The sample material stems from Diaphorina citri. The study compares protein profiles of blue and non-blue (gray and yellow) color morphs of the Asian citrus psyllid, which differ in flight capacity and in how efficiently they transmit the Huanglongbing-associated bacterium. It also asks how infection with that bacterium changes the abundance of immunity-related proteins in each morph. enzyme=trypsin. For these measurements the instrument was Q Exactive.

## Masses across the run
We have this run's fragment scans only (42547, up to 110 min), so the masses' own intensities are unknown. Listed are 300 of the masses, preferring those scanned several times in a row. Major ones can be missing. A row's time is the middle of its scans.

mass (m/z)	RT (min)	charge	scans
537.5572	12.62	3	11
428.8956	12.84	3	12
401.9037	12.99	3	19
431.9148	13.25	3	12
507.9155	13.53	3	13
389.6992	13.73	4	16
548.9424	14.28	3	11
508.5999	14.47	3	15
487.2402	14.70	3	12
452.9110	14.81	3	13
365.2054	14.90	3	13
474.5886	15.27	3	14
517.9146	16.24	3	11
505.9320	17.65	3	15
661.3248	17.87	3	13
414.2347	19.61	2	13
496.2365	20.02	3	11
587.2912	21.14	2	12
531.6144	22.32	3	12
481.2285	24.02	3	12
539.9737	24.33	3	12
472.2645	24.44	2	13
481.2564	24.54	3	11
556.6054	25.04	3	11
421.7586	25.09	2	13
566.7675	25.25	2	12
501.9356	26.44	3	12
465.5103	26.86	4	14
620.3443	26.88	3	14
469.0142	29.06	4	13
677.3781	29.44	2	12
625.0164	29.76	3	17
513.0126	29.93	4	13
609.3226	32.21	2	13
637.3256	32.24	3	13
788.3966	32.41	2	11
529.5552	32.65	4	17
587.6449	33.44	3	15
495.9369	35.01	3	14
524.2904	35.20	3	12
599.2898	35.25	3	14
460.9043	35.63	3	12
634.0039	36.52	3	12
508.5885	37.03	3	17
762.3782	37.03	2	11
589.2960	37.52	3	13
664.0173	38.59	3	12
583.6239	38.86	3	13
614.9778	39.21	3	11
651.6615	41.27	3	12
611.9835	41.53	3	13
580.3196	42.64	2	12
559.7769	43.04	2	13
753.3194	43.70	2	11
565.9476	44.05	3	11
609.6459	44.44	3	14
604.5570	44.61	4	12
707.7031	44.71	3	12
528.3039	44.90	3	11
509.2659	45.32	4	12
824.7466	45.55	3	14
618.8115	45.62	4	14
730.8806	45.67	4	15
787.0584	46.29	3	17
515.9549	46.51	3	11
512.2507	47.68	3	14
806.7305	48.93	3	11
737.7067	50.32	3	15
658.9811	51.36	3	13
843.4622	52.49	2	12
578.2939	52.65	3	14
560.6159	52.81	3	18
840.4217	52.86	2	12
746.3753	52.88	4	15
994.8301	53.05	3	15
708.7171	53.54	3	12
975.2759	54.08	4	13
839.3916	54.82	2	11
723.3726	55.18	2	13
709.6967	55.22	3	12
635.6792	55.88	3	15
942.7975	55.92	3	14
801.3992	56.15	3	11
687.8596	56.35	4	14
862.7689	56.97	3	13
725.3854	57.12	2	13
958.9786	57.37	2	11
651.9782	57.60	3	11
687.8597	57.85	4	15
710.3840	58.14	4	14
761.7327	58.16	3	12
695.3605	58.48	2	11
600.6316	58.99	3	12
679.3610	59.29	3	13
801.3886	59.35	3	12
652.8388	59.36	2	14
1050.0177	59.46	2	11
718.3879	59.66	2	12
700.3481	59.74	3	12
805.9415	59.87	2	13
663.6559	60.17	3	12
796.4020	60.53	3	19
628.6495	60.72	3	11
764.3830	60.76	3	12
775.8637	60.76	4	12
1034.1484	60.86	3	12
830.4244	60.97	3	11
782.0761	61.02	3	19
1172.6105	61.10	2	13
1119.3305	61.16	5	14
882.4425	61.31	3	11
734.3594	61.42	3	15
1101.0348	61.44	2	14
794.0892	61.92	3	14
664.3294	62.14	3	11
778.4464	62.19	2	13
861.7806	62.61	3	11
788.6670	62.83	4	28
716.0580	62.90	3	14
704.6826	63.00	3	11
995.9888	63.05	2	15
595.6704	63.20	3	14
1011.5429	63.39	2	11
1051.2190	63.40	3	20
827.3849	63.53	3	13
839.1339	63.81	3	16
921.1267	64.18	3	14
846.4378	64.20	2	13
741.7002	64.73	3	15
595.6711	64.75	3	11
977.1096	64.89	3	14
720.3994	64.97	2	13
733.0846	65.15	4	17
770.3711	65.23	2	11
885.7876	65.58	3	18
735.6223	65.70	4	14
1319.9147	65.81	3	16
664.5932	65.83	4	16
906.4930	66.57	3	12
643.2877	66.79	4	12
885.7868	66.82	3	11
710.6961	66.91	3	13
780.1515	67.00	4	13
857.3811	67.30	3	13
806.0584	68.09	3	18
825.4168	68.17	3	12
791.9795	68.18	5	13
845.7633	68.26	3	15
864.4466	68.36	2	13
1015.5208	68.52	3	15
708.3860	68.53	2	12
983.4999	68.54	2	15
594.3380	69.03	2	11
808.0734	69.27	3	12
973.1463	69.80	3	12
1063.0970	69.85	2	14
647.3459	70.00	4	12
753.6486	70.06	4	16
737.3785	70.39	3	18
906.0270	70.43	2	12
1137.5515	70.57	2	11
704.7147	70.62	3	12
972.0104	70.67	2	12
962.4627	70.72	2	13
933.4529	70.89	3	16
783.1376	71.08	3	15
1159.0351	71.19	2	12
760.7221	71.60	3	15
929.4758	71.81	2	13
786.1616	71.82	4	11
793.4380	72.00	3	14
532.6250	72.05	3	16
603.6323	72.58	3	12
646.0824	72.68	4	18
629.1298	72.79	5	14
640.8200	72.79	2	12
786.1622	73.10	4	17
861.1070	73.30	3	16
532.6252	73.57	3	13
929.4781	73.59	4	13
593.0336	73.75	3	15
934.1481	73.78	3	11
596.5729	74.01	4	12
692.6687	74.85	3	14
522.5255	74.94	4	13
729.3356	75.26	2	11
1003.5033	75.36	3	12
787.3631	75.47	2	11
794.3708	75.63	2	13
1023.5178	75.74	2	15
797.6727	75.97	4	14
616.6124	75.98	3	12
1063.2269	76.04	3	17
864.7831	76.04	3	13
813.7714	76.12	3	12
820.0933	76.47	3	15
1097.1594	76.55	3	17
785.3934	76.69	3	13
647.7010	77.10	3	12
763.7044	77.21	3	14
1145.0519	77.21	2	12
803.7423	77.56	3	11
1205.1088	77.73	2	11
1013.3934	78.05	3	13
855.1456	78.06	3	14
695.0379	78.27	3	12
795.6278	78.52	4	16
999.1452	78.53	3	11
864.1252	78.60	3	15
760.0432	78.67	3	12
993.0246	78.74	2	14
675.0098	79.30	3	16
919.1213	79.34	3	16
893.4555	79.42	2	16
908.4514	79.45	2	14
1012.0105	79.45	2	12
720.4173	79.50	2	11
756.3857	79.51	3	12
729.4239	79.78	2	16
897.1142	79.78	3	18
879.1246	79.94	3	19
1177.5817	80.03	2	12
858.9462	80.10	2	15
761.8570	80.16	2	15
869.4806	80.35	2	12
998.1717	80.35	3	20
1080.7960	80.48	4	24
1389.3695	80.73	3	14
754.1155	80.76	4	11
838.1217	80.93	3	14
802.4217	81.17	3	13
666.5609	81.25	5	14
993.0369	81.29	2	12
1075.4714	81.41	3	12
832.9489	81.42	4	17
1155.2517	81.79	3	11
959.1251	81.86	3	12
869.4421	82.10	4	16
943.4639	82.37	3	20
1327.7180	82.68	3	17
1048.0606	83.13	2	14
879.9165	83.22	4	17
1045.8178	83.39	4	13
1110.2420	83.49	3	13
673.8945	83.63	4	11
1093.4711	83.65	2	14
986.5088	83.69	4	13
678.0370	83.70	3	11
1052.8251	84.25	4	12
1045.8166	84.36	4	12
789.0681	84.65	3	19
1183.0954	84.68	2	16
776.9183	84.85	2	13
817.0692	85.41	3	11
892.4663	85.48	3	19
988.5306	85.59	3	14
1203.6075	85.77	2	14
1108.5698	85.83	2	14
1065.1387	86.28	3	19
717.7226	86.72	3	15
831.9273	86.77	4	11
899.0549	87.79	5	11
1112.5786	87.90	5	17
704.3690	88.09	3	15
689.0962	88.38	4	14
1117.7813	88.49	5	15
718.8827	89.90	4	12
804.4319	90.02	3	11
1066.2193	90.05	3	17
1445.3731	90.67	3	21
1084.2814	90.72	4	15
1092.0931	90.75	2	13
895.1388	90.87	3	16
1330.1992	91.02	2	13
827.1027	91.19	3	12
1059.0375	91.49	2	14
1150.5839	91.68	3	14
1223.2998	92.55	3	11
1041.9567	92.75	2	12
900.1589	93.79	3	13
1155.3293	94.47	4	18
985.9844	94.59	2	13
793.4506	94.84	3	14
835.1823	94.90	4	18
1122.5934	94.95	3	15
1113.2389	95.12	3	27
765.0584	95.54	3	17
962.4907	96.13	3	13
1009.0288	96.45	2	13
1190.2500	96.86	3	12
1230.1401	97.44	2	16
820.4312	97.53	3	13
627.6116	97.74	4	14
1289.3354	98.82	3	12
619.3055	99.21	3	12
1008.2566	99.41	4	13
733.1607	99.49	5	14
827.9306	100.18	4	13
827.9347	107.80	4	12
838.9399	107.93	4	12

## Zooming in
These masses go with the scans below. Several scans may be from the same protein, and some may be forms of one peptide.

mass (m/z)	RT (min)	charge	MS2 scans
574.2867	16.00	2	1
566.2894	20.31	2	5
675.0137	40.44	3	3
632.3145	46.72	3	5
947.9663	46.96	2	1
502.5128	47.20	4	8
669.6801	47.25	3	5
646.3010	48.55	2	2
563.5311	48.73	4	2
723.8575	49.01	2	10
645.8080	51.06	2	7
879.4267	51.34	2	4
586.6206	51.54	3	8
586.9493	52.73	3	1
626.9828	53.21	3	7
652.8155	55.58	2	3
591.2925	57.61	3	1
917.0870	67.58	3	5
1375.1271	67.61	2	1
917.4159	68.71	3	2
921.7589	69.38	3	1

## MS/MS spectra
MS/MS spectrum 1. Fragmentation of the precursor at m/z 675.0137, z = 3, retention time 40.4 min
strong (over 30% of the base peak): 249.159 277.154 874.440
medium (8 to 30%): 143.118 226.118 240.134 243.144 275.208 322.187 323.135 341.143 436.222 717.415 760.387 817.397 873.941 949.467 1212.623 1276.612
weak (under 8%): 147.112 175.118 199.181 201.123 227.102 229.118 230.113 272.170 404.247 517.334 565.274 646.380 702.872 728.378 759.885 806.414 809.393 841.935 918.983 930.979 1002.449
Candidates:
1) YLIDNKPEM(ox)WAELEKK - confident, 98%
From: Chemosensory protein 4 (CSP4, A0A7T3R153)
Interpreted peaks: [(147.11, "y1 +K"), (275.21, "y2 +K"), (404.25, "y3 +E"), (517.33, "y4 +L"), (646.38, "y5 +E"), (717.42, "y6 +A"), (1276.61, "y10"), (702.87, "y11^2+ +K"), (759.89, "y12^2+ +N"), (817.40, "y13^2+ +D"), (873.94, "y14^2+ +I"), (277.15, "b2 +YL"), (1212.62, "y10-CH4SO"), (841.94, "y14-CH4SO^2+"), (249.16, "a2"), (201.12, "ID-CO internal"), (227.10, "PE internal"), (229.12, "ID internal"), (243.14, "NK internal"), (760.39, "y12^2+ isotope"), (874.44, "y14^2+ isotope")]

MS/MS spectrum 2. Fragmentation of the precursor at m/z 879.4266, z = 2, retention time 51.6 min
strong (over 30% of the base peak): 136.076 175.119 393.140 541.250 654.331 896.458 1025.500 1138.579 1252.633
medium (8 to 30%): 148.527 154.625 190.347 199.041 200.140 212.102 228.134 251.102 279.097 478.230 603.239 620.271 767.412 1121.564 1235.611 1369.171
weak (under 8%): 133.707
Candidates:
1) YDNINLEEIIHNDR - confident, 99%
From: Chemosensory protein 4 (CSP4, A0A7T3R153)
Interpreted peaks: [(175.12, "y1 +R"), (541.25, "y4 +HND"), (654.33, "y5 +I"), (767.41, "y6 +I"), (896.46, "y7 +E"), (1025.50, "y8 +E"), (1138.58, "y9 +L"), (1252.63, "y10 +N"), (279.10, "b2 +YD"), (393.14, "b3 +N"), (620.27, "b5 +IN"), (1121.56, "y9-NH3"), (1235.61, "y10-NH3"), (603.24, "b5-NH3"), (251.10, "a2"), (200.14, "NI-CO internal"), (228.13, "NI internal"), (136.08, "imm(Y)")]

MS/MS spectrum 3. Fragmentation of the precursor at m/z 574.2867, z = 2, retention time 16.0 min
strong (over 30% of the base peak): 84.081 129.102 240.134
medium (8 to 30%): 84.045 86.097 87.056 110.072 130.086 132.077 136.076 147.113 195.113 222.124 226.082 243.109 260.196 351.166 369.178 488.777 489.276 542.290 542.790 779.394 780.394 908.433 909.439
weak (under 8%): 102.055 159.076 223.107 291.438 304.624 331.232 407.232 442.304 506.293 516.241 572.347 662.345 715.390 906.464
Candidates:
1) (pyro)-QKEGSEVM(ox)IK - confident, 99%
From: Chemosensory protein 4 (CSP4, A0A7T3R153)
Interpreted peaks: [(147.11, "y1 +K"), (260.20, "y2 +I"), (407.23, "y3 +M(ox)"), (779.39, "y7"), (908.43, "y8 +E"), (240.13, "b2 +(pyro)-QK"), (369.18, "b3 +E"), (129.10, "y1-H2O"), (130.09, "y1-NH3"), (442.30, "y4-CH4SO"), (489.28, "y4-NH3"), (222.12, "b2-H2O"), (223.11, "b2-NH3"), (351.17, "b3-H2O"), (84.05, "a1"), (542.29, "p-CH4SO^2+"), (84.08, "imm(K-NH3)"), (86.10, "imm(L/I)"), (102.06, "imm(E)"), (542.79, "p-CH4SO^2+ isotope")]

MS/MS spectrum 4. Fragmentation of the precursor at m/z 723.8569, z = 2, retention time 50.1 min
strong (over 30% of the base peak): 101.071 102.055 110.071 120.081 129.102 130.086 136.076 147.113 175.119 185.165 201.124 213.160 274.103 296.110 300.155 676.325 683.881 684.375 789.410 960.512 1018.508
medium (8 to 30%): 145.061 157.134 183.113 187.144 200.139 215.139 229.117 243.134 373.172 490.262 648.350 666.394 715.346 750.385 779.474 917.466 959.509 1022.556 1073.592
Candidates:
1) RLLPDALENEC(mmts)K - fairly confident, 90%
From: Chemosensory protein 4 (CSP4, A0A7T3R153)
Interpreted peaks: [(147.11, "y1 +K"), (296.11, "y2 +C(mmts)"), (666.39, "b6"), (779.47, "b7 +L"), (1022.56, "b9 +EN"), (129.10, "y1-H2O"), (130.09, "y1-NH3"), (715.35, "p-NH3^2+"), (102.06, "imm(E)")]

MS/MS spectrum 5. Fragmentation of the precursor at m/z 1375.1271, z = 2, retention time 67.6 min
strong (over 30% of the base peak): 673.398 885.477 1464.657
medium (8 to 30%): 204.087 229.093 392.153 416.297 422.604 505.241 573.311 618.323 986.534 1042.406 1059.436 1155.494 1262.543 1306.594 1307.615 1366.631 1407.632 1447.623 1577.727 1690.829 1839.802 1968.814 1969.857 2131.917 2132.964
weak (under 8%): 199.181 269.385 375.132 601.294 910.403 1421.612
Candidates:
1) LLNNYYEC(mmts)LIGTGNC(mmts)TPDGAELKR - fairly confident, 90%
From: Chemosensory protein 4 (CSP4, A0A7T3R153)
Interpreted peaks: [(416.30, "y3 +LKR"), (673.40, "y6 +GAE"), (885.48, "y8 +PD"), (986.53, "y9 +T"), (1306.59, "y12 +GNC(mmts)"), (1407.63, "y13 +T"), (1464.66, "y14 +G"), (1577.73, "y15 +I"), (1690.83, "y16 +L"), (1839.80, "y17 +C(mmts)"), (2131.92, "y19 +YE"), (618.32, "b5"), (1059.44, "b8 +YEC(mmts)"), (1447.62, "y14-NH3"), (601.29, "b5-NH3"), (1042.41, "b8-NH3"), (1155.49, "b9-NH3"), (199.18, "a2"), (1366.63, "p-NH3^2+"), (229.09, "NN internal"), (392.15, "NNY internal"), (505.24, "LNNY internal")]

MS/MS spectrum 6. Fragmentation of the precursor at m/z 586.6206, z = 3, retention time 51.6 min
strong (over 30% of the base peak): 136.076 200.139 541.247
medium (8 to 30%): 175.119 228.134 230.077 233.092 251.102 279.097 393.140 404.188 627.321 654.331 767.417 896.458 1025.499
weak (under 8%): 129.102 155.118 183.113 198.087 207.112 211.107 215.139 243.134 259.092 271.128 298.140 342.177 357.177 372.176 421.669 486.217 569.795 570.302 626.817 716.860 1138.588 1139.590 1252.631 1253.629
Same neutral mass as scan 2, at another charge and at about the same time. The peaks in common include that scan's y1, y4, y5, y6, y7, y8, y9 and y10.
Candidates:
1) YDNINLEEIIHNDR - confident, 99%
From: Chemosensory protein 4 (CSP4, A0A7T3R153)
Interpreted peaks: [(175.12, "y1 +R"), (404.19, "y3 +ND"), (541.25, "y4 +H"), (271.13, "y4^2+"), (654.33, "y5 +I"), (767.42, "y6 +I"), (896.46, "y7 +E"), (1025.50, "y8 +E"), (1138.59, "y9 +L"), (569.80, "y9^2+"), (1252.63, "y10 +N"), (626.82, "y10^2+"), (279.10, "b2 +YD"), (393.14, "b3 +N"), (251.10, "a2"), (200.14, "NI-CO internal"), (215.14, "LE-CO internal"), (228.13, "NI internal"), (230.08, "DN internal"), (243.13, "LE internal"), (259.09, "EE internal"), (342.18, "NIN internal"), (357.18, "NLE internal"), (372.18, "LEE internal"), (486.22, "NLEE internal"), (136.08, "imm(Y)"), (570.30, "y9^2+ isotope"), (627.32, "y10^2+ isotope"), (1139.59, "y9 isotope"), (1253.63, "y10 isotope")]

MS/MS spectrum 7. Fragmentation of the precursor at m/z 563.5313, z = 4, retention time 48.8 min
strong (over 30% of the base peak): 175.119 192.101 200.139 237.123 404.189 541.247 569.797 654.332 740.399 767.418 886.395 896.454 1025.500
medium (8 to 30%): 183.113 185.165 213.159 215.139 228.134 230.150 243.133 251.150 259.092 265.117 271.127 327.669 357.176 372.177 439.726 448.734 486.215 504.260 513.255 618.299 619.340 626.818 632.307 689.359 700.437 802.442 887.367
Relative to scan 6, this peptide measures about 493.26 Da heavier. Recurring here: scan 6's y4, y4^2+, y5, y6, y7, y8, y9^2+ and y10^2+. Shifted by that mass: scan 6's b3 to 886.40 (b7 here).
Candidates:
1) YTTKYDNINLEEIIHNDR - confident, 99%
From: Chemosensory protein 4 (CSP4, A0A7T3R153)
Interpreted peaks: [(175.12, "y1 +R"), (404.19, "y3 +ND"), (541.25, "y4 +H"), (271.13, "y4^2+"), (654.33, "y5 +I"), (327.67, "y5^2+"), (767.42, "y6 +I"), (896.45, "y7 +E"), (448.73, "y7^2+"), (1025.50, "y8 +E"), (513.26, "y8^2+"), (569.80, "y9^2+ +L"), (626.82, "y10^2+ +N"), (265.12, "b2 +YT"), (886.40, "b7"), (439.73, "y7-H2O^2+"), (618.30, "y10-NH3^2+"), (237.12, "a2"), (200.14, "NI-CO internal"), (215.14, "LE-CO internal"), (228.13, "NI internal"), (230.15, "TK internal"), (243.13, "LE internal"), (251.15, "IH internal"), (259.09, "EE internal"), (357.18, "NLE internal"), (372.18, "LEE internal")]

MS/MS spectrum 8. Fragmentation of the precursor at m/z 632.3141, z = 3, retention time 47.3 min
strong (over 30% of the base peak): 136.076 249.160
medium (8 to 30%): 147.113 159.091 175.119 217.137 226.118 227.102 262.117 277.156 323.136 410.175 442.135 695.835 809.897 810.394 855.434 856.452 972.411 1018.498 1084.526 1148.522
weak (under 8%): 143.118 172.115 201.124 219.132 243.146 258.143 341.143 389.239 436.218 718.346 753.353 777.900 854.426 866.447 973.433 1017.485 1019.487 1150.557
Relative to scan 1, the neutral mass is about 128.10 Da lighter. The peaks in common include scan 1's b2 and y1. Shifted by that mass, divided by the ion's charge: that scan's y4 to 389.24 (y3 here), y10 to 1148.52 (y9 here), y12^2+ to 695.84 (y11^2+ here), y13^2+ to 753.35 (y12^2+ here), y14^2+ to 809.90 (y13^2+ here).
Candidates:
1) YLIDNKPEM(ox)WAELEK - confident, 98%
From: Chemosensory protein 4 (CSP4, A0A7T3R153)
Interpreted peaks: [(147.11, "y1 +K"), (389.24, "y3 +LE"), (1148.52, "y9"), (695.84, "y11^2+ +NK"), (753.35, "y12^2+ +D"), (809.90, "y13^2+ +I"), (866.45, "y14^2+ +L"), (277.16, "b2 +YL"), (810.39, "b13^2+"), (258.14, "y2-H2O"), (1084.53, "y9-CH4SO"), (777.90, "y13-CH4SO^2+"), (249.16, "a2"), (227.10, "PE internal"), (243.15, "NK internal"), (136.08, "imm(Y)"), (159.09, "imm(W)")]

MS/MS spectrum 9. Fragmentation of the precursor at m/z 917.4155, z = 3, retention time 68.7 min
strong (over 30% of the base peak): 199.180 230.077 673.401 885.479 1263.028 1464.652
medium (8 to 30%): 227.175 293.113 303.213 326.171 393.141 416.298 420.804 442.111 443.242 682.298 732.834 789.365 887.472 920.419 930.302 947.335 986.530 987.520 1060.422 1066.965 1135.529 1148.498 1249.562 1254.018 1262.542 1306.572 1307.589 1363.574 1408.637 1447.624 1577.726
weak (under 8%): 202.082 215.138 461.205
Candidates:
1) LLNN(deam)YYEC(mmts)LIGTGNC(mmts)TPDGAELKR - doubtful, 15%
2) LLN(deam)NYYEC(mmts)LIGTGNC(mmts)TPDGAELKR - doubtful, 15%
These differ only in where the modification sits.
From: Chemosensory protein 4 (CSP4, A0A7T3R153), if the peptide is right
Interpreted peaks, taking the likeliest candidate: [(303.21, "y2 +KR"), (416.30, "y3 +L"), (673.40, "y6 +GAE"), (885.48, "y8 +PD"), (443.24, "y8^2+"), (986.53, "y9 +T"), (1135.53, "y10 +C(mmts)"), (1249.56, "y11 +N"), (1306.57, "y12 +G"), (1464.65, "y14 +GT"), (732.83, "y14^2+"), (1577.73, "y15 +I"), (789.37, "y15^2+"), (920.42, "y17^2+ +C(mmts)L"), (1262.54, "y22^2+"), (227.18, "b2 +LL"), (1060.42, "b8"), (1447.62, "y14-NH3"), (1254.02, "y22-NH3^2+"), (199.18, "a2"), (202.08, "NN(deam)-CO internal"), (230.08, "NN(deam) internal"), (293.11, "YE internal"), (393.14, "NN(deam)Y internal"), (442.11, "YEC(mmts) internal")]

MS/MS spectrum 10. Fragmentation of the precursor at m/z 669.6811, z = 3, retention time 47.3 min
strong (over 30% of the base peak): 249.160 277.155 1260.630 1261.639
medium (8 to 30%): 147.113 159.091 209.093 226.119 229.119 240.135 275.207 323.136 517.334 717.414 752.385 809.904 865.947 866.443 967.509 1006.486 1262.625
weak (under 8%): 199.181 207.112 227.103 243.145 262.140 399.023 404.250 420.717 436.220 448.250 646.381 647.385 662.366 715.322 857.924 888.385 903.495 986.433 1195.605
Relative to scan 1, this peptide measures about 16.00 Da lighter. The peaks in common include that scan's b2, y1, y2, y3, y4, y5 and y6. Moved by the same mass, divided by the ion's charge: scan 1's y10 to 1260.63, y14^2+ to 865.95.
Candidates:
1) YLIDNKPEMWAELEKK - confident, 99%
From: Chemosensory protein 4 (CSP4, A0A7T3R153)
Interpreted peaks: [(147.11, "y1 +K"), (275.21, "y2 +K"), (404.25, "y3 +E"), (517.33, "y4 +L"), (646.38, "y5 +E"), (717.41, "y6 +A"), (903.50, "y7 +W"), (1260.63, "y10 +PEM"), (865.95, "y14^2+"), (277.16, "b2 +YL"), (249.16, "a2"), (209.09, "PE-H2O internal"), (227.10, "PE internal"), (229.12, "ID internal"), (243.15, "NK internal"), (159.09, "imm(W)"), (1261.64, "y10 isotope")]

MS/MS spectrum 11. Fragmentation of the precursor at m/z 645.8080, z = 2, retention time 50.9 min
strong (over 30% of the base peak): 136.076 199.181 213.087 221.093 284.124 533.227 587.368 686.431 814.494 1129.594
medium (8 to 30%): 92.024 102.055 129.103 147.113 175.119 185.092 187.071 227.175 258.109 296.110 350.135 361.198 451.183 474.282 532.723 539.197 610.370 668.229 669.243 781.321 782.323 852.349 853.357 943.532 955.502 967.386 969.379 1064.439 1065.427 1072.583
Candidates:
1) LLPDALENEC(mmts)K - confident, 99%
From: Chemosensory protein 4 (CSP4, A0A7T3R153)
Interpreted peaks: [(147.11, "y1 +K"), (296.11, "y2 +C(mmts)"), (539.20, "y4 +NE"), (781.32, "y6 +LE"), (967.39, "y8 +DA"), (1064.44, "y9 +P"), (532.72, "y9^2+"), (227.18, "b2 +LL"), (129.10, "y1-H2O"), (199.18, "a2"), (284.12, "PDA internal"), (102.06, "imm(E)"), (782.32, "y6 isotope")]

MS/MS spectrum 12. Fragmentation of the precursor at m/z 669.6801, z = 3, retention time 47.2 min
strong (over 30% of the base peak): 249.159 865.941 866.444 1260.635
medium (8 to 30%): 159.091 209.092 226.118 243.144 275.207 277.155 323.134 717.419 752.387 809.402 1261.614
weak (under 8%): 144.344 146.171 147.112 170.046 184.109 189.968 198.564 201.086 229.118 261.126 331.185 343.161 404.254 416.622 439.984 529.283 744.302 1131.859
Same precursor as scan 10 and at about the same time. The peaks in common include that scan's b2, y1, y2, y3, y6, y10 and y14^2+.
Candidates:
1) YLIDNKPEMWAELEKK - fairly confident, 90%
From: Chemosensory protein 4 (CSP4, A0A7T3R153)
Interpreted peaks: [(147.11, "y1 +K"), (275.21, "y2 +K"), (404.25, "y3 +E"), (717.42, "y6 +AEL"), (1260.64, "y10"), (809.40, "y13^2+ +DNK"), (865.94, "y14^2+ +I"), (277.16, "b2 +YL"), (249.16, "a2"), (201.09, "AE internal"), (229.12, "ID internal"), (243.14, "NK internal"), (343.16, "IDN internal"), (744.30, "PEMWAE internal"), (159.09, "imm(W)"), (866.44, "y14^2+ isotope")]

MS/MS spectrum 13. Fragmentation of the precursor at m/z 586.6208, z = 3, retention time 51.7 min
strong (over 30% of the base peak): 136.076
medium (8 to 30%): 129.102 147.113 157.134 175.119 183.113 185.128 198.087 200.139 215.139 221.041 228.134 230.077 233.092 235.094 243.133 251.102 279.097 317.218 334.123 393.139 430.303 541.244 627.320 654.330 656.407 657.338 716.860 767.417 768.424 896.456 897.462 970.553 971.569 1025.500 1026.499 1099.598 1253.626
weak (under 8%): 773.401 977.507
The same precursor as scan 6 and at about the same time. The peaks in common include scan 6's b2, b3, y1, y4, y5, y6, y7 and y8.
Candidates:
1) YDNINLEEIIHNDR - confident, 99%
From: Chemosensory protein 4 (CSP4, A0A7T3R153)
Interpreted peaks: [(175.12, "y1 +R"), (541.24, "y4 +HND"), (654.33, "y5 +I"), (767.42, "y6 +I"), (896.46, "y7 +E"), (1025.50, "y8 +E"), (279.10, "b2 +YD"), (393.14, "b3 +N"), (251.10, "a2"), (136.08, "imm(Y)"), (897.46, "y7 isotope")]

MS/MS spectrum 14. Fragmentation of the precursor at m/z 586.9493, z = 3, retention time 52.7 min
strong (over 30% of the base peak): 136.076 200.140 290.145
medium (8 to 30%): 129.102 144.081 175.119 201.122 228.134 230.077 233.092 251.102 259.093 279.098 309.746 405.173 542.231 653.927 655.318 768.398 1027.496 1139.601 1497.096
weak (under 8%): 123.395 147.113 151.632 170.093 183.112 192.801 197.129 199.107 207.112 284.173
Compared with scan 13, this peptide measures about 0.99 Da heavier. Recurring here: scan 13's b2 and y1. Shifted by that mass: that scan's y4 to 542.23, y5 to 655.32, y6 to 768.40.
Candidates:
1) YDNINLEEIIHN(deam)DR - confident, 99%
From: Chemosensory protein 4 (CSP4, A0A7T3R153)
Interpreted peaks: [(175.12, "y1 +R"), (290.15, "y2 +D"), (405.17, "y3 +N(deam)"), (542.23, "y4 +H"), (655.32, "y5 +I"), (768.40, "y6 +I"), (279.10, "b2 +YD"), (251.10, "a2"), (200.14, "NI-CO internal"), (228.13, "NI internal"), (230.08, "DN internal"), (259.09, "EE internal"), (136.08, "imm(Y)")]

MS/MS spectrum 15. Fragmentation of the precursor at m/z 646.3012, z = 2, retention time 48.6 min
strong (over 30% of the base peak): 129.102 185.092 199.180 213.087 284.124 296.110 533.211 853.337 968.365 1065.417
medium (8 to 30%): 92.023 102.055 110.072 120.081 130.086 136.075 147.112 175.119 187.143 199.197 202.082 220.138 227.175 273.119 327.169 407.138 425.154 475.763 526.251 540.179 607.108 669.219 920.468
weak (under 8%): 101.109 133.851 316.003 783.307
Relative to scan 11, the neutral mass is about 0.99 Da heavier. Recurring here: scan 11's b2, y1 and y2. Shifted by that mass, divided by the ion's charge: scan 11's y4 to 540.18, y8 to 968.37, y9 to 1065.42, y9^2+ to 533.21.
Candidates:
1) LLPDALEN(deam)EC(mmts)K - confident, 99%
From: Chemosensory protein 4 (CSP4, A0A7T3R153)
Interpreted peaks: [(147.11, "y1 +K"), (296.11, "y2 +C(mmts)"), (425.15, "y3 +E"), (540.18, "y4 +N(deam)"), (669.22, "y5 +E"), (853.34, "y7 +AL"), (968.37, "y8 +D"), (1065.42, "y9 +P"), (533.21, "y9^2+"), (227.18, "b2 +LL"), (129.10, "y1-H2O"), (130.09, "y1-NH3"), (407.14, "y3-H2O"), (199.18, "a2"), (185.09, "PD-CO internal"), (213.09, "PD internal"), (284.12, "PDA internal"), (526.25, "PDALE internal"), (102.06, "imm(E)")]

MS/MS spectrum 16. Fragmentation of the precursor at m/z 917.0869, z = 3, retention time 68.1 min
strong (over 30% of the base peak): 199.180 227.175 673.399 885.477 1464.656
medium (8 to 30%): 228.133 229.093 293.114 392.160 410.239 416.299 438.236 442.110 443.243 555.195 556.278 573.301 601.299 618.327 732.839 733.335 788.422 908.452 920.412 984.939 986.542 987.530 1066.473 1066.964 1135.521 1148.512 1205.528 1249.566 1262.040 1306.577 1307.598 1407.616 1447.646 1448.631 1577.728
Same neutral mass as scan 5, at another charge and at about the same time. Shared peaks include that scan's y3, y6, y8, y9, y12, y13, y14 and y15.
Candidates:
1) LLNNYYEC(mmts)LIGTGNC(mmts)TPDGAELKR - confident, 99%
From: Chemosensory protein 4 (CSP4, A0A7T3R153)
Interpreted peaks: [(416.30, "y3 +LKR"), (673.40, "y6 +GAE"), (788.42, "y7 +D"), (885.48, "y8 +P"), (443.24, "y8^2+"), (986.54, "y9 +T"), (1135.52, "y10 +C(mmts)"), (1249.57, "y11 +N"), (1306.58, "y12 +G"), (1407.62, "y13 +T"), (1464.66, "y14 +G"), (732.84, "y14^2+"), (1577.73, "y15 +I"), (920.41, "y17^2+ +C(mmts)L"), (984.94, "y18^2+ +E"), (1066.47, "y19^2+ +Y"), (1262.04, "y22^2+ +NNY"), (227.18, "b2 +LL"), (618.33, "b5 +NNY"), (1447.65, "y14-NH3"), (438.24, "b4-NH3"), (601.30, "b5-NH3"), (199.18, "a2"), (228.13, "LN internal"), (229.09, "NN internal"), (293.11, "YE internal"), (442.11, "YEC(mmts) internal"), (555.20, "YEC(mmts)L internal"), (733.34, "y14^2+ isotope")]

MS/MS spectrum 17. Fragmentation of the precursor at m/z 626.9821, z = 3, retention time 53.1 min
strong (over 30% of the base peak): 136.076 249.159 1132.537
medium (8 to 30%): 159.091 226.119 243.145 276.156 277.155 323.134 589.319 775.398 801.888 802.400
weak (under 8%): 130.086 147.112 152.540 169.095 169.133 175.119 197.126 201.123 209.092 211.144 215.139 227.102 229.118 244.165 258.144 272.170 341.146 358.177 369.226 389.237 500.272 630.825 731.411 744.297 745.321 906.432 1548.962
Compared with scan 8, the neutral mass is about 16.00 Da lighter. The peaks in common include scan 8's b2, y1 and y3. Moved by the same mass, divided by the ion's charge: that scan's b13^2+ to 802.40, y9 to 1132.54, y13^2+ to 801.89.
Candidates:
1) YLIDNKPEMWAELEK - confident, 99%
From: Chemosensory protein 4 (CSP4, A0A7T3R153)
Interpreted peaks: [(147.11, "y1 +K"), (276.16, "y2 +E"), (389.24, "y3 +L"), (589.32, "y5 +AE"), (775.40, "y6 +W"), (906.43, "y7 +M"), (1132.54, "y9 +PE"), (630.83, "y10^2+ +K"), (801.89, "y13^2+ +IDN"), (277.16, "b2 +YL"), (802.40, "b13^2+"), (130.09, "y1-NH3"), (258.14, "y2-H2O"), (500.27, "y4-H2O"), (249.16, "a2"), (201.12, "ID-CO internal"), (209.09, "PE-H2O internal"), (227.10, "PE internal"), (229.12, "ID internal"), (243.15, "NK internal"), (744.30, "PEMWAE internal"), (136.08, "imm(Y)"), (159.09, "imm(W)")]

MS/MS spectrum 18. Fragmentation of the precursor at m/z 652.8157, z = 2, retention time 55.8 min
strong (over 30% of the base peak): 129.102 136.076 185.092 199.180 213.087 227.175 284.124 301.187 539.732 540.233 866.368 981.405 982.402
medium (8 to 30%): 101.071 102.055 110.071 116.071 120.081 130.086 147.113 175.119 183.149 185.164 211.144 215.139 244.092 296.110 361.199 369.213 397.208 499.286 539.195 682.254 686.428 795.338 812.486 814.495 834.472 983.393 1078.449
Compared with scan 11, the neutral mass is about 14.02 Da heavier. Shared peaks include scan 11's b2, y1, y2 and y4. Shifted by that mass, divided by the ion's charge: scan 11's y6 to 795.34, y8 to 981.41, y9 to 1078.45, y9^2+ to 539.73.
Candidates:
1) LLPDALE(me)NEC(mmts)K - fairly confident, 90%
From: Chemosensory protein 4 (CSP4, A0A7T3R153)
Interpreted peaks: [(147.11, "y1 +K"), (296.11, "y2 +C(mmts)"), (539.20, "y4 +NE"), (682.25, "y5 +E(me)"), (795.34, "y6 +L"), (866.37, "y7 +A"), (981.41, "y8 +D"), (1078.45, "y9 +P"), (539.73, "y9^2+"), (227.18, "b2 +LL"), (129.10, "y1-H2O"), (130.09, "y1-NH3"), (199.18, "a2"), (284.12, "PDA internal"), (397.21, "LPDA internal"), (102.06, "imm(E)"), (982.40, "y8 isotope")]

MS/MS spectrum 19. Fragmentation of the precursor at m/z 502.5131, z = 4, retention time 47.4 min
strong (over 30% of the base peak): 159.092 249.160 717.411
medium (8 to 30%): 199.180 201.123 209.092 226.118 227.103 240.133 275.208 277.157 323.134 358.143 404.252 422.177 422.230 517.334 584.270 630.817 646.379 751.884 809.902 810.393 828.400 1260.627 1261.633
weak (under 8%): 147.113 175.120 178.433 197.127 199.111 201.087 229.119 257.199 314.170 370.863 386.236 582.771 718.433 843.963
Same neutral mass as scan 10, in a different charge state and at about the same time. The peaks in common include that scan's b2, y1, y2, y3, y4, y5, y6 and y10.
Candidates:
1) YLIDNKPEMWAELEKK - confident, 99%
From: Chemosensory protein 4 (CSP4, A0A7T3R153)
Interpreted peaks: [(147.11, "y1 +K"), (275.21, "y2 +K"), (404.25, "y3 +E"), (517.33, "y4 +L"), (646.38, "y5 +E"), (717.41, "y6 +A"), (1260.63, "y10"), (630.82, "y10^2+"), (751.88, "y12^2+ +NK"), (277.16, "b2 +YL"), (257.20, "y2-H2O"), (386.24, "y3-H2O"), (249.16, "a2"), (201.09, "AE internal"), (201.12, "ID-CO internal"), (209.09, "PE-H2O internal"), (227.10, "PE internal"), (229.12, "ID internal"), (314.17, "AEL internal"), (358.14, "PEM internal"), (159.09, "imm(W)"), (1261.63, "y10 isotope")]

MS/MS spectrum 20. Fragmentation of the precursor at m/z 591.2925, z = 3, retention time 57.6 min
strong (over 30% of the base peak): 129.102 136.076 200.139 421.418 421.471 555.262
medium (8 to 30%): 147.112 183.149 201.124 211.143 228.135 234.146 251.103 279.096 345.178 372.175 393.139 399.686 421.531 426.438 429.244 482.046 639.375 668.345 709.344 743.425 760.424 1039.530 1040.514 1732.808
Candidates: no reliable match

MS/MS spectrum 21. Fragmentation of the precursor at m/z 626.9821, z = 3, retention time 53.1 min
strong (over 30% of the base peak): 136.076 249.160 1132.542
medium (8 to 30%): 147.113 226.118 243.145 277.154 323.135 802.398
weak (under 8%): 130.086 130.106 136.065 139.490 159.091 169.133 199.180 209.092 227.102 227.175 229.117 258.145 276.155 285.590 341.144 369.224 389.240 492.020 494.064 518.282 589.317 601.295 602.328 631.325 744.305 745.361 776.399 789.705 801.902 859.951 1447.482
Same precursor as scan 17 and at about the same time. Recurring here: scan 17's b2, b13^2+, y1, y2, y3, y5, y9 and y13^2+.
Candidates:
1) YLIDNKPEMWAELEK - confident, 99%
From: Chemosensory protein 4 (CSP4, A0A7T3R153)
Interpreted peaks: [(147.11, "y1 +K"), (276.16, "y2 +E"), (389.24, "y3 +L"), (518.28, "y4 +E"), (589.32, "y5 +A"), (1132.54, "y9"), (745.36, "y12^2+ +DNK"), (801.90, "y13^2+ +I"), (277.15, "b2 +YL"), (802.40, "b13^2+"), (130.09, "y1-NH3"), (258.15, "y2-H2O"), (601.30, "b5-H2O"), (249.16, "a2"), (199.18, "LI-CO internal"), (209.09, "PE-H2O internal"), (227.10, "PE internal"), (227.18, "LI internal"), (229.12, "ID internal"), (243.15, "NK internal"), (744.31, "PEMWAE internal"), (136.08, "imm(Y)"), (159.09, "imm(W)")]

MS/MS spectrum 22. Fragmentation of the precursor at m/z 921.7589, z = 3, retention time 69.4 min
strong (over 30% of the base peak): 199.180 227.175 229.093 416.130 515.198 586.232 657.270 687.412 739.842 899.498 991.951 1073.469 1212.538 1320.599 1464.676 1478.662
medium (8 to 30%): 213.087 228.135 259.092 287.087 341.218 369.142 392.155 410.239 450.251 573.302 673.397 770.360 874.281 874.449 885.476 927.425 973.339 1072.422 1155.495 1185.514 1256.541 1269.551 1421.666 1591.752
Candidates:
1) LLNNYYEC(mmts)LIGTGNC(mmts)TPDGAE(me)LKR - doubtful, 25%
2) LLNNYYEC(mmts)LIGTGNC(mmts)TPD(me)GAELKR - doubtful, 10%
These differ only in where the modification sits.
From: Chemosensory protein 4 (CSP4, A0A7T3R153), if the peptide is right
Interpreted peaks, taking the likeliest candidate: [(687.41, "y6"), (899.50, "y8 +PD"), (450.25, "y8^2+"), (1320.60, "y12"), (1421.67, "y13 +T"), (1478.66, "y14 +G"), (739.84, "y14^2+"), (1591.75, "y15 +I"), (927.43, "y17^2+ +C(mmts)L"), (991.95, "y18^2+ +E"), (1073.47, "y19^2+ +Y"), (227.18, "b2 +LL"), (341.22, "b3 +N"), (1155.50, "b9-NH3"), (199.18, "a2"), (213.09, "PD internal"), (228.14, "LN internal"), (229.09, "NN internal"), (392.16, "NNY internal")]

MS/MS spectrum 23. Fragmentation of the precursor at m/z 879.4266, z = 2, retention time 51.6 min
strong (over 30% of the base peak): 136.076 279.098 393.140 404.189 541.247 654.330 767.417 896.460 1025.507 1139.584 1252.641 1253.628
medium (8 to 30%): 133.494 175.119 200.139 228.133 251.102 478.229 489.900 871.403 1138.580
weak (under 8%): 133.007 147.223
Same precursor as scan 2 and at about the same time. Recurring here: scan 2's y1, y4, y5, y6, y7, y8, y9 and y10.
Candidates:
1) YDNINLEEIIHNDR - confident, 99%
From: Chemosensory protein 4 (CSP4, A0A7T3R153)
Interpreted peaks: [(175.12, "y1 +R"), (404.19, "y3 +ND"), (541.25, "y4 +H"), (654.33, "y5 +I"), (767.42, "y6 +I"), (896.46, "y7 +E"), (1025.51, "y8 +E"), (1138.58, "y9 +L"), (1252.64, "y10 +N"), (279.10, "b2 +YD"), (393.14, "b3 +N"), (251.10, "a2"), (200.14, "NI-CO internal"), (228.13, "NI internal"), (136.08, "imm(Y)")]

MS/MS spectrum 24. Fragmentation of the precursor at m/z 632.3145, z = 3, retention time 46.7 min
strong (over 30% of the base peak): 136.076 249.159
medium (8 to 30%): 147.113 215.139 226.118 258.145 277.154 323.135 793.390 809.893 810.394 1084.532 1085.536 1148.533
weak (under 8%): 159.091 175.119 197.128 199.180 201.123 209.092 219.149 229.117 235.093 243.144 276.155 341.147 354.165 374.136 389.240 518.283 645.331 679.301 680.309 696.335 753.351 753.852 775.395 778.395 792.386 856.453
The same precursor as scan 8. Recurring here: scan 8's b2, b13^2+, y1, y3, y9, y12^2+ and y13^2+.
Candidates:
1) YLIDNKPEM(ox)WAELEK - confident, 99%
From: Chemosensory protein 4 (CSP4, A0A7T3R153)
Interpreted peaks: [(147.11, "y1 +K"), (276.16, "y2 +E"), (389.24, "y3 +L"), (518.28, "y4 +E"), (775.40, "y6 +WA"), (1148.53, "y9 +PEM(ox)"), (753.35, "y12^2+ +DNK"), (809.89, "y13^2+ +I"), (277.15, "b2 +YL"), (753.85, "b12^2+"), (810.39, "b13^2+ +L"), (258.15, "y2-H2O"), (1084.53, "y9-CH4SO"), (249.16, "a2"), (201.12, "ID-CO internal"), (229.12, "ID internal"), (243.14, "NK internal"), (374.14, "PEM(ox) internal"), (136.08, "imm(Y)"), (159.09, "imm(W)"), (1085.54, "y9-CH4SO isotope")]

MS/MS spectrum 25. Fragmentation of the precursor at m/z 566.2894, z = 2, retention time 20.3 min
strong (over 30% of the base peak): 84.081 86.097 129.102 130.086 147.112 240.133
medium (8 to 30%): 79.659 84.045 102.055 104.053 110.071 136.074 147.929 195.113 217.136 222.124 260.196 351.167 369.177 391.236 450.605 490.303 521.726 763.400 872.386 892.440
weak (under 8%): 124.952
Compared with scan 3, this peptide measures about 15.99 Da lighter. The peaks in common include scan 3's b2, b3, y1 and y2. Shifted by that mass: scan 3's y3 to 391.24, y7 to 763.40, y8 to 892.44.
Candidates:
1) (pyro)-QKEGSEVMIK - confident, 99%
From: Chemosensory protein 4 (CSP4, A0A7T3R153)
Interpreted peaks: [(147.11, "y1 +K"), (260.20, "y2 +I"), (391.24, "y3 +M"), (490.30, "y4 +V"), (763.40, "y7 +GSE"), (892.44, "y8 +E"), (240.13, "b2 +(pyro)-QK"), (369.18, "b3 +E"), (872.39, "b8"), (129.10, "y1-H2O"), (130.09, "y1-NH3"), (222.12, "b2-H2O"), (351.17, "b3-H2O"), (84.05, "a1"), (84.08, "imm(K-NH3)"), (86.10, "imm(L/I)"), (102.06, "imm(E)"), (104.05, "imm(M)")]

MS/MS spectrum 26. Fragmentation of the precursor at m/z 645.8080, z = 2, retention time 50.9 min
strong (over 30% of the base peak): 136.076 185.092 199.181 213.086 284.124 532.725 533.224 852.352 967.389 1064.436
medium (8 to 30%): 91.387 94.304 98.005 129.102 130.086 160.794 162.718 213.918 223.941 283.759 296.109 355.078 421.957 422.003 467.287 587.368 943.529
The same precursor as scan 11 and at about the same time. Shared peaks include that scan's y2, y8, y9 and y9^2+.
Candidates:
1) LLPDALENEC(mmts)K - fairly confident, 90%
From: Chemosensory protein 4 (CSP4, A0A7T3R153)
Interpreted peaks: [(296.11, "y2 +C(mmts)K"), (852.35, "y7"), (967.39, "y8 +D"), (1064.44, "y9 +P"), (532.73, "y9^2+"), (129.10, "y1-H2O"), (130.09, "y1-NH3"), (199.18, "a2"), (284.12, "PDA internal")]

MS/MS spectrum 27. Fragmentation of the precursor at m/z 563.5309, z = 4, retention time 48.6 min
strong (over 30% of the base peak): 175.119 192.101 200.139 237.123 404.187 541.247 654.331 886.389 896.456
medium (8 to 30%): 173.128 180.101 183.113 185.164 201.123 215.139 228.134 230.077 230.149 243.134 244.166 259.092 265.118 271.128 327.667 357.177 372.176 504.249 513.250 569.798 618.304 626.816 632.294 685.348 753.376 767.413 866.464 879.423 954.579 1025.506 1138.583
Same precursor as scan 7 and at about the same time. Shared peaks include that scan's y5, y5^2+, y6, y7, y8, y8^2+, y9^2+ and y10^2+.
Candidates:
1) YTTKYDNINLEEIIHNDR - confident, 99%
From: Chemosensory protein 4 (CSP4, A0A7T3R153)
Interpreted peaks: [(175.12, "y1 +R"), (404.19, "y3 +ND"), (541.25, "y4 +H"), (271.13, "y4^2+"), (654.33, "y5 +I"), (327.67, "y5^2+"), (767.41, "y6 +I"), (896.46, "y7 +E"), (1025.51, "y8 +E"), (513.25, "y8^2+"), (1138.58, "y9 +L"), (569.80, "y9^2+"), (626.82, "y10^2+ +N"), (879.42, "y14^2+"), (265.12, "b2 +YT"), (886.39, "b7"), (504.25, "y8-H2O^2+"), (618.30, "y10-NH3^2+"), (237.12, "a2"), (200.14, "NI-CO internal"), (215.14, "LE-CO internal"), (228.13, "NI internal"), (230.08, "DN internal"), (230.15, "TK internal"), (243.13, "LE internal"), (259.09, "EE internal"), (357.18, "NLE internal"), (372.18, "LEE internal")]

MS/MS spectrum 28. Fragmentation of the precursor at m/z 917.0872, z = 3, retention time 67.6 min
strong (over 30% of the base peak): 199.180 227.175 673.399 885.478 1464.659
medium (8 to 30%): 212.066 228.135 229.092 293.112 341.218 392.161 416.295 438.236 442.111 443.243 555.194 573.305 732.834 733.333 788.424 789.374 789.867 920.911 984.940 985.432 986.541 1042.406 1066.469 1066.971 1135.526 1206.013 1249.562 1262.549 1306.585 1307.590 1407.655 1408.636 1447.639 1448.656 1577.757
Same neutral mass as scan 5, in a different charge state and at about the same time. Recurring here: scan 5's y3, y6, y8, y9, y12, y13, y14 and y15.
Candidates:
1) LLNNYYEC(mmts)LIGTGNC(mmts)TPDGAELKR - confident, 99%
From: Chemosensory protein 4 (CSP4, A0A7T3R153)
Interpreted peaks: [(416.30, "y3 +LKR"), (673.40, "y6 +GAE"), (788.42, "y7 +D"), (885.48, "y8 +P"), (443.24, "y8^2+"), (986.54, "y9 +T"), (1135.53, "y10 +C(mmts)"), (1249.56, "y11 +N"), (1306.59, "y12 +G"), (1407.66, "y13 +T"), (1464.66, "y14 +G"), (732.83, "y14^2+"), (1577.76, "y15 +I"), (789.37, "y15^2+"), (984.94, "y18^2+ +EC(mmts)L"), (1066.47, "y19^2+ +Y"), (227.18, "b2 +LL"), (341.22, "b3 +N"), (1447.64, "y14-NH3"), (438.24, "b4-NH3"), (1042.41, "b8-NH3"), (199.18, "a2"), (228.14, "LN internal"), (229.09, "NN internal"), (293.11, "YE internal"), (442.11, "YEC(mmts) internal"), (555.19, "YEC(mmts)L internal"), (733.33, "y14^2+ isotope"), (1066.97, "y19^2+ isotope"), (1307.59, "y12 isotope")]

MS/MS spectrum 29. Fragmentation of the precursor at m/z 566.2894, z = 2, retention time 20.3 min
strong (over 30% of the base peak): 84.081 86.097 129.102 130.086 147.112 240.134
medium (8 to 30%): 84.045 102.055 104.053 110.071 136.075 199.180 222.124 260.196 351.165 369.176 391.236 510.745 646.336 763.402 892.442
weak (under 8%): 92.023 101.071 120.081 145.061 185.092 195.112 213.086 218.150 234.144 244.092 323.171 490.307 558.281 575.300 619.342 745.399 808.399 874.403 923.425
Same precursor as scan 25 and at about the same time. The peaks in common include scan 25's b2, b3, y1, y2, y3, y4, y7 and y8.
Candidates:
1) (pyro)-QKEGSEVMIK - confident, 99%
From: Chemosensory protein 4 (CSP4, A0A7T3R153)
Interpreted peaks: [(147.11, "y1 +K"), (260.20, "y2 +I"), (391.24, "y3 +M"), (490.31, "y4 +V"), (619.34, "y5 +E"), (763.40, "y7 +GS"), (892.44, "y8 +E"), (240.13, "b2 +(pyro)-QK"), (369.18, "b3 +E"), (129.10, "y1-H2O"), (130.09, "y1-NH3"), (222.12, "b2-H2O"), (351.17, "b3-H2O"), (84.05, "a1"), (145.06, "GS internal"), (84.08, "imm(K-NH3)"), (86.10, "imm(L/I)"), (101.07, "imm(Q)"), (102.06, "imm(E)"), (104.05, "imm(M)")]

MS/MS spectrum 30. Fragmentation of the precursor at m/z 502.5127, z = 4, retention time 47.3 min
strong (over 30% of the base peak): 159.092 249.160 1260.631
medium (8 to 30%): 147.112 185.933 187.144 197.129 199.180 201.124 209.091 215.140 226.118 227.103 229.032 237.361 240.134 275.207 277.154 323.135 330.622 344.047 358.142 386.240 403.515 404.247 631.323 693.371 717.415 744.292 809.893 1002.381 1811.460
The same neutral mass as scan 10, at another charge and at about the same time. Recurring here: that scan's b2, y1, y2, y3, y6 and y10.
Candidates:
1) YLIDNKPEMWAELEKK - fairly confident, 90%
From: Chemosensory protein 4 (CSP4, A0A7T3R153)
Interpreted peaks: [(147.11, "y1 +K"), (275.21, "y2 +K"), (404.25, "y3 +E"), (717.42, "y6 +AEL"), (1260.63, "y10"), (277.15, "b2 +YL"), (386.24, "y3-H2O"), (249.16, "a2"), (209.09, "PE-H2O internal"), (227.10, "PE internal"), (358.14, "PEM internal"), (159.09, "imm(W)")]

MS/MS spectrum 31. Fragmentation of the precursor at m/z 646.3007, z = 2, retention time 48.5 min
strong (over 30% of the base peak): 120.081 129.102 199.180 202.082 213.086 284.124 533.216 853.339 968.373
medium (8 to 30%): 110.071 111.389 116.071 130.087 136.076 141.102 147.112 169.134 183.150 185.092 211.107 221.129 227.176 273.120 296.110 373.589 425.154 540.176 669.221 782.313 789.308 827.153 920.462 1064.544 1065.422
Same precursor as scan 15 and at about the same time. Recurring here: that scan's y2, y3, y4, y5, y7, y8, y9 and y9^2+.
Candidates:
1) LLPDALEN(deam)EC(mmts)K - confident, 99%
From: Chemosensory protein 4 (CSP4, A0A7T3R153)
Interpreted peaks: [(147.11, "y1 +K"), (296.11, "y2 +C(mmts)"), (425.15, "y3 +E"), (540.18, "y4 +N(deam)"), (669.22, "y5 +E"), (782.31, "y6 +L"), (853.34, "y7 +A"), (968.37, "y8 +D"), (1065.42, "y9 +P"), (533.22, "y9^2+"), (227.18, "b2 +LL"), (129.10, "y1-H2O"), (130.09, "y1-NH3"), (199.18, "a2"), (185.09, "PD-CO internal"), (213.09, "PD internal"), (284.12, "PDA internal")]

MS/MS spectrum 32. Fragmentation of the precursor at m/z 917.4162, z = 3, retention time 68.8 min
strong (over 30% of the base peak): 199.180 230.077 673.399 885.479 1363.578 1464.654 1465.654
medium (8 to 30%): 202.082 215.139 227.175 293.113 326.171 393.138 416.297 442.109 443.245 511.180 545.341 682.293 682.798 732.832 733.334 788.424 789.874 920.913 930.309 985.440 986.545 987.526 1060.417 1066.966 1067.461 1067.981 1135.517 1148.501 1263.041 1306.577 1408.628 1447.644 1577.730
Against scan 28, this peptide measures about 0.99 Da heavier. Shared peaks include that scan's b2, y3, y6, y7, y8, y8^2+, y9 and y10. Shifted by that mass, divided by the ion's charge: scan 28's y13 to 1408.63, y14 to 1465.65, y14^2+ to 733.33, y15^2+ to 789.87, y18^2+ to 985.44.
Candidates:
1) LLNNYYEC(mmts)LIGTGN(deam)C(mmts)TPDGAELKR - leaning, 80%
From: Chemosensory protein 4 (CSP4, A0A7T3R153), if the peptide is right
Interpreted peaks: [(416.30, "y3 +LKR"), (545.34, "y4 +E"), (673.40, "y6 +GA"), (788.42, "y7 +D"), (885.48, "y8 +P"), (443.25, "y8^2+"), (986.55, "y9 +T"), (1135.52, "y10 +C(mmts)"), (1408.63, "y13 +TGN(deam)"), (1465.65, "y14 +G"), (733.33, "y14^2+"), (789.87, "y15^2+ +I"), (920.91, "y17^2+ +C(mmts)L"), (985.44, "y18^2+ +E"), (1066.97, "y19^2+ +Y"), (1148.50, "y20^2+ +Y"), (227.18, "b2 +LL"), (1447.64, "y14-H2O"), (199.18, "a2"), (293.11, "YE internal"), (1067.46, "y19^2+ isotope")]

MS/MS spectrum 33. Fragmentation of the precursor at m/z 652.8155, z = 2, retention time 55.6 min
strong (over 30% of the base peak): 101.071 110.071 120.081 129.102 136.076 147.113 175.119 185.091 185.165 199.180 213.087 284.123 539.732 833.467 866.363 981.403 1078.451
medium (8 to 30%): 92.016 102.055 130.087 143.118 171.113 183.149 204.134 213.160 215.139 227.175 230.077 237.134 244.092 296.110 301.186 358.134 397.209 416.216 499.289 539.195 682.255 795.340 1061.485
Same precursor as scan 18 and at about the same time. Shared peaks include scan 18's y1, y2, y4, y5, y6, y8, y9 and y9^2+.
Candidates:
1) LLPDALE(me)NEC(mmts)K - fairly confident, 90%
From: Chemosensory protein 4 (CSP4, A0A7T3R153)
Interpreted peaks: [(147.11, "y1 +K"), (296.11, "y2 +C(mmts)"), (539.20, "y4 +NE"), (682.26, "y5 +E(me)"), (795.34, "y6 +L"), (981.40, "y8 +DA"), (1078.45, "y9 +P"), (539.73, "y9^2+"), (227.18, "b2 +LL"), (129.10, "y1-H2O"), (130.09, "y1-NH3"), (199.18, "a2"), (284.12, "PDA internal"), (397.21, "LPDA internal"), (102.06, "imm(E)")]

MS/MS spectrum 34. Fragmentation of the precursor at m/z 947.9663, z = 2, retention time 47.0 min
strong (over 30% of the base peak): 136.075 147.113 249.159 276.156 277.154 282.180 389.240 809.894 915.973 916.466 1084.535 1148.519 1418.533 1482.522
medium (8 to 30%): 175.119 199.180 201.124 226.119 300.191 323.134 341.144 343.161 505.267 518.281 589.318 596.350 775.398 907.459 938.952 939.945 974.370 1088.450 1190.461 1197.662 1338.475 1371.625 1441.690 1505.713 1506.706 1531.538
The same neutral mass as scan 8, at another charge and at about the same time. Recurring here: scan 8's b2, y1, y3, y9 and y13^2+.
Candidates:
1) YLIDNKPEM(ox)WAELEK - confident, 99%
From: Chemosensory protein 4 (CSP4, A0A7T3R153)
Interpreted peaks: [(147.11, "y1 +K"), (276.16, "y2 +E"), (389.24, "y3 +L"), (518.28, "y4 +E"), (589.32, "y5 +A"), (775.40, "y6 +W"), (1148.52, "y9 +PEM(ox)"), (1505.71, "y12 +DNK"), (809.89, "y13^2+ +I"), (277.15, "b2 +YL"), (505.27, "b4 +ID"), (1506.71, "b12"), (1084.54, "y9-CH4SO"), (1441.69, "y12-CH4SO"), (249.16, "a2"), (915.97, "p-CH4SO^2+"), (938.95, "p-H2O^2+"), (343.16, "IDN internal"), (136.08, "imm(Y)")]

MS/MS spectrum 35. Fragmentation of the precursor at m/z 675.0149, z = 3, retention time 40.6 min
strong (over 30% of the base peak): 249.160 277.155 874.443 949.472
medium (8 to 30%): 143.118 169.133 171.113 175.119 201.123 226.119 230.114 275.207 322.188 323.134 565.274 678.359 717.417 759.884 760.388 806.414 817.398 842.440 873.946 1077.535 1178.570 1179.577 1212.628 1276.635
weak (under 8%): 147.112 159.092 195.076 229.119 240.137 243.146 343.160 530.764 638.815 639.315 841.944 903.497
The same precursor as scan 1 and at about the same time. Recurring here: scan 1's b2, y1, y2, y6, y10, y12^2+, y13^2+ and y14^2+.
Candidates:
1) YLIDNKPEM(ox)WAELEKK - confident, 99%
From: Chemosensory protein 4 (CSP4, A0A7T3R153)
Interpreted peaks: [(147.11, "y1 +K"), (275.21, "y2 +K"), (717.42, "y6"), (903.50, "y7 +W"), (1179.58, "y9 +EM(ox)"), (1276.64, "y10 +P"), (638.82, "y10^2+"), (759.88, "y12^2+ +NK"), (817.40, "y13^2+ +D"), (873.95, "y14^2+ +I"), (277.16, "b2 +YL"), (1212.63, "y10-CH4SO"), (841.94, "y14-CH4SO^2+"), (249.16, "a2"), (201.12, "ID-CO internal"), (229.12, "ID internal"), (243.15, "NK internal"), (343.16, "IDN internal"), (159.09, "imm(W)"), (639.32, "y10^2+ isotope"), (760.39, "y12^2+ isotope"), (842.44, "y14-CH4SO^2+ isotope"), (874.44, "y14^2+ isotope")]

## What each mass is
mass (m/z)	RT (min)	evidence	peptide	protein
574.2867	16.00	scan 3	(pyro)-QKEGSEVM(ox)IK	CSP4
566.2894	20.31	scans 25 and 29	(pyro)-QKEGSEVMIK	CSP4
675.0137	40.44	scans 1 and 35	YLIDNKPEM(ox)WAELEKK	CSP4
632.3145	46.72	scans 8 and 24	YLIDNKPEM(ox)WAELEK	CSP4
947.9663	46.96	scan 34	YLIDNKPEM(ox)WAELEK	CSP4
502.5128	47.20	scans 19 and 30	YLIDNKPEMWAELEKK	CSP4
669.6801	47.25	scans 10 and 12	YLIDNKPEMWAELEKK	CSP4
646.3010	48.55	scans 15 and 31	LLPDALEN(deam)EC(mmts)K	CSP4
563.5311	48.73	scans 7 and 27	YTTKYDNINLEEIIHNDR	CSP4
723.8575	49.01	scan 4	RLLPDALENEC(mmts)K	CSP4
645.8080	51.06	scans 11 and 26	LLPDALENEC(mmts)K	CSP4
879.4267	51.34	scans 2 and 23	YDNINLEEIIHNDR	CSP4
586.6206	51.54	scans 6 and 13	YDNINLEEIIHNDR	CSP4
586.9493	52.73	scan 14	YDNINLEEIIHN(deam)DR	CSP4
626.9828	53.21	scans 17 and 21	YLIDNKPEMWAELEK	CSP4
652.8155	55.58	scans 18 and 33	LLPDALE(me)NEC(mmts)K	CSP4
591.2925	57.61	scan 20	no label	-
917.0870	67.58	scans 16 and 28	LLNNYYEC(mmts)LIGTGNC(mmts)TPDGAELKR	CSP4
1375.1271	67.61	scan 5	LLNNYYEC(mmts)LIGTGNC(mmts)TPDGAELKR	CSP4
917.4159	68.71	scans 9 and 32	LLNNYYEC(mmts)LIGTGN(deam)C(mmts)TPDGAELKR (uncertain)	CSP4, if the peptide is right
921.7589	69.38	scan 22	LLNNYYEC(mmts)LIGTGNC(mmts)TPDGAE(me)LKR (only a guess)	CSP4, if the peptide is right

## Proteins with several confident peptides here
- Scans 1, 2, 3, 4, 5, 6, 7, 8, 10, 11, 12, 13, 14, 15, 16, 17, 18, 19, 21, 23, 24, 25, 26, 27, 28, 29, 30, 31, 33, 34 and 35: 8 peptides of Chemosensory protein 4 (CSP4, A0A7T3R153). These scans cover residues 48-100 and 106-131 of its 153 residues. Scans 9, 22 and 32 may belong here too.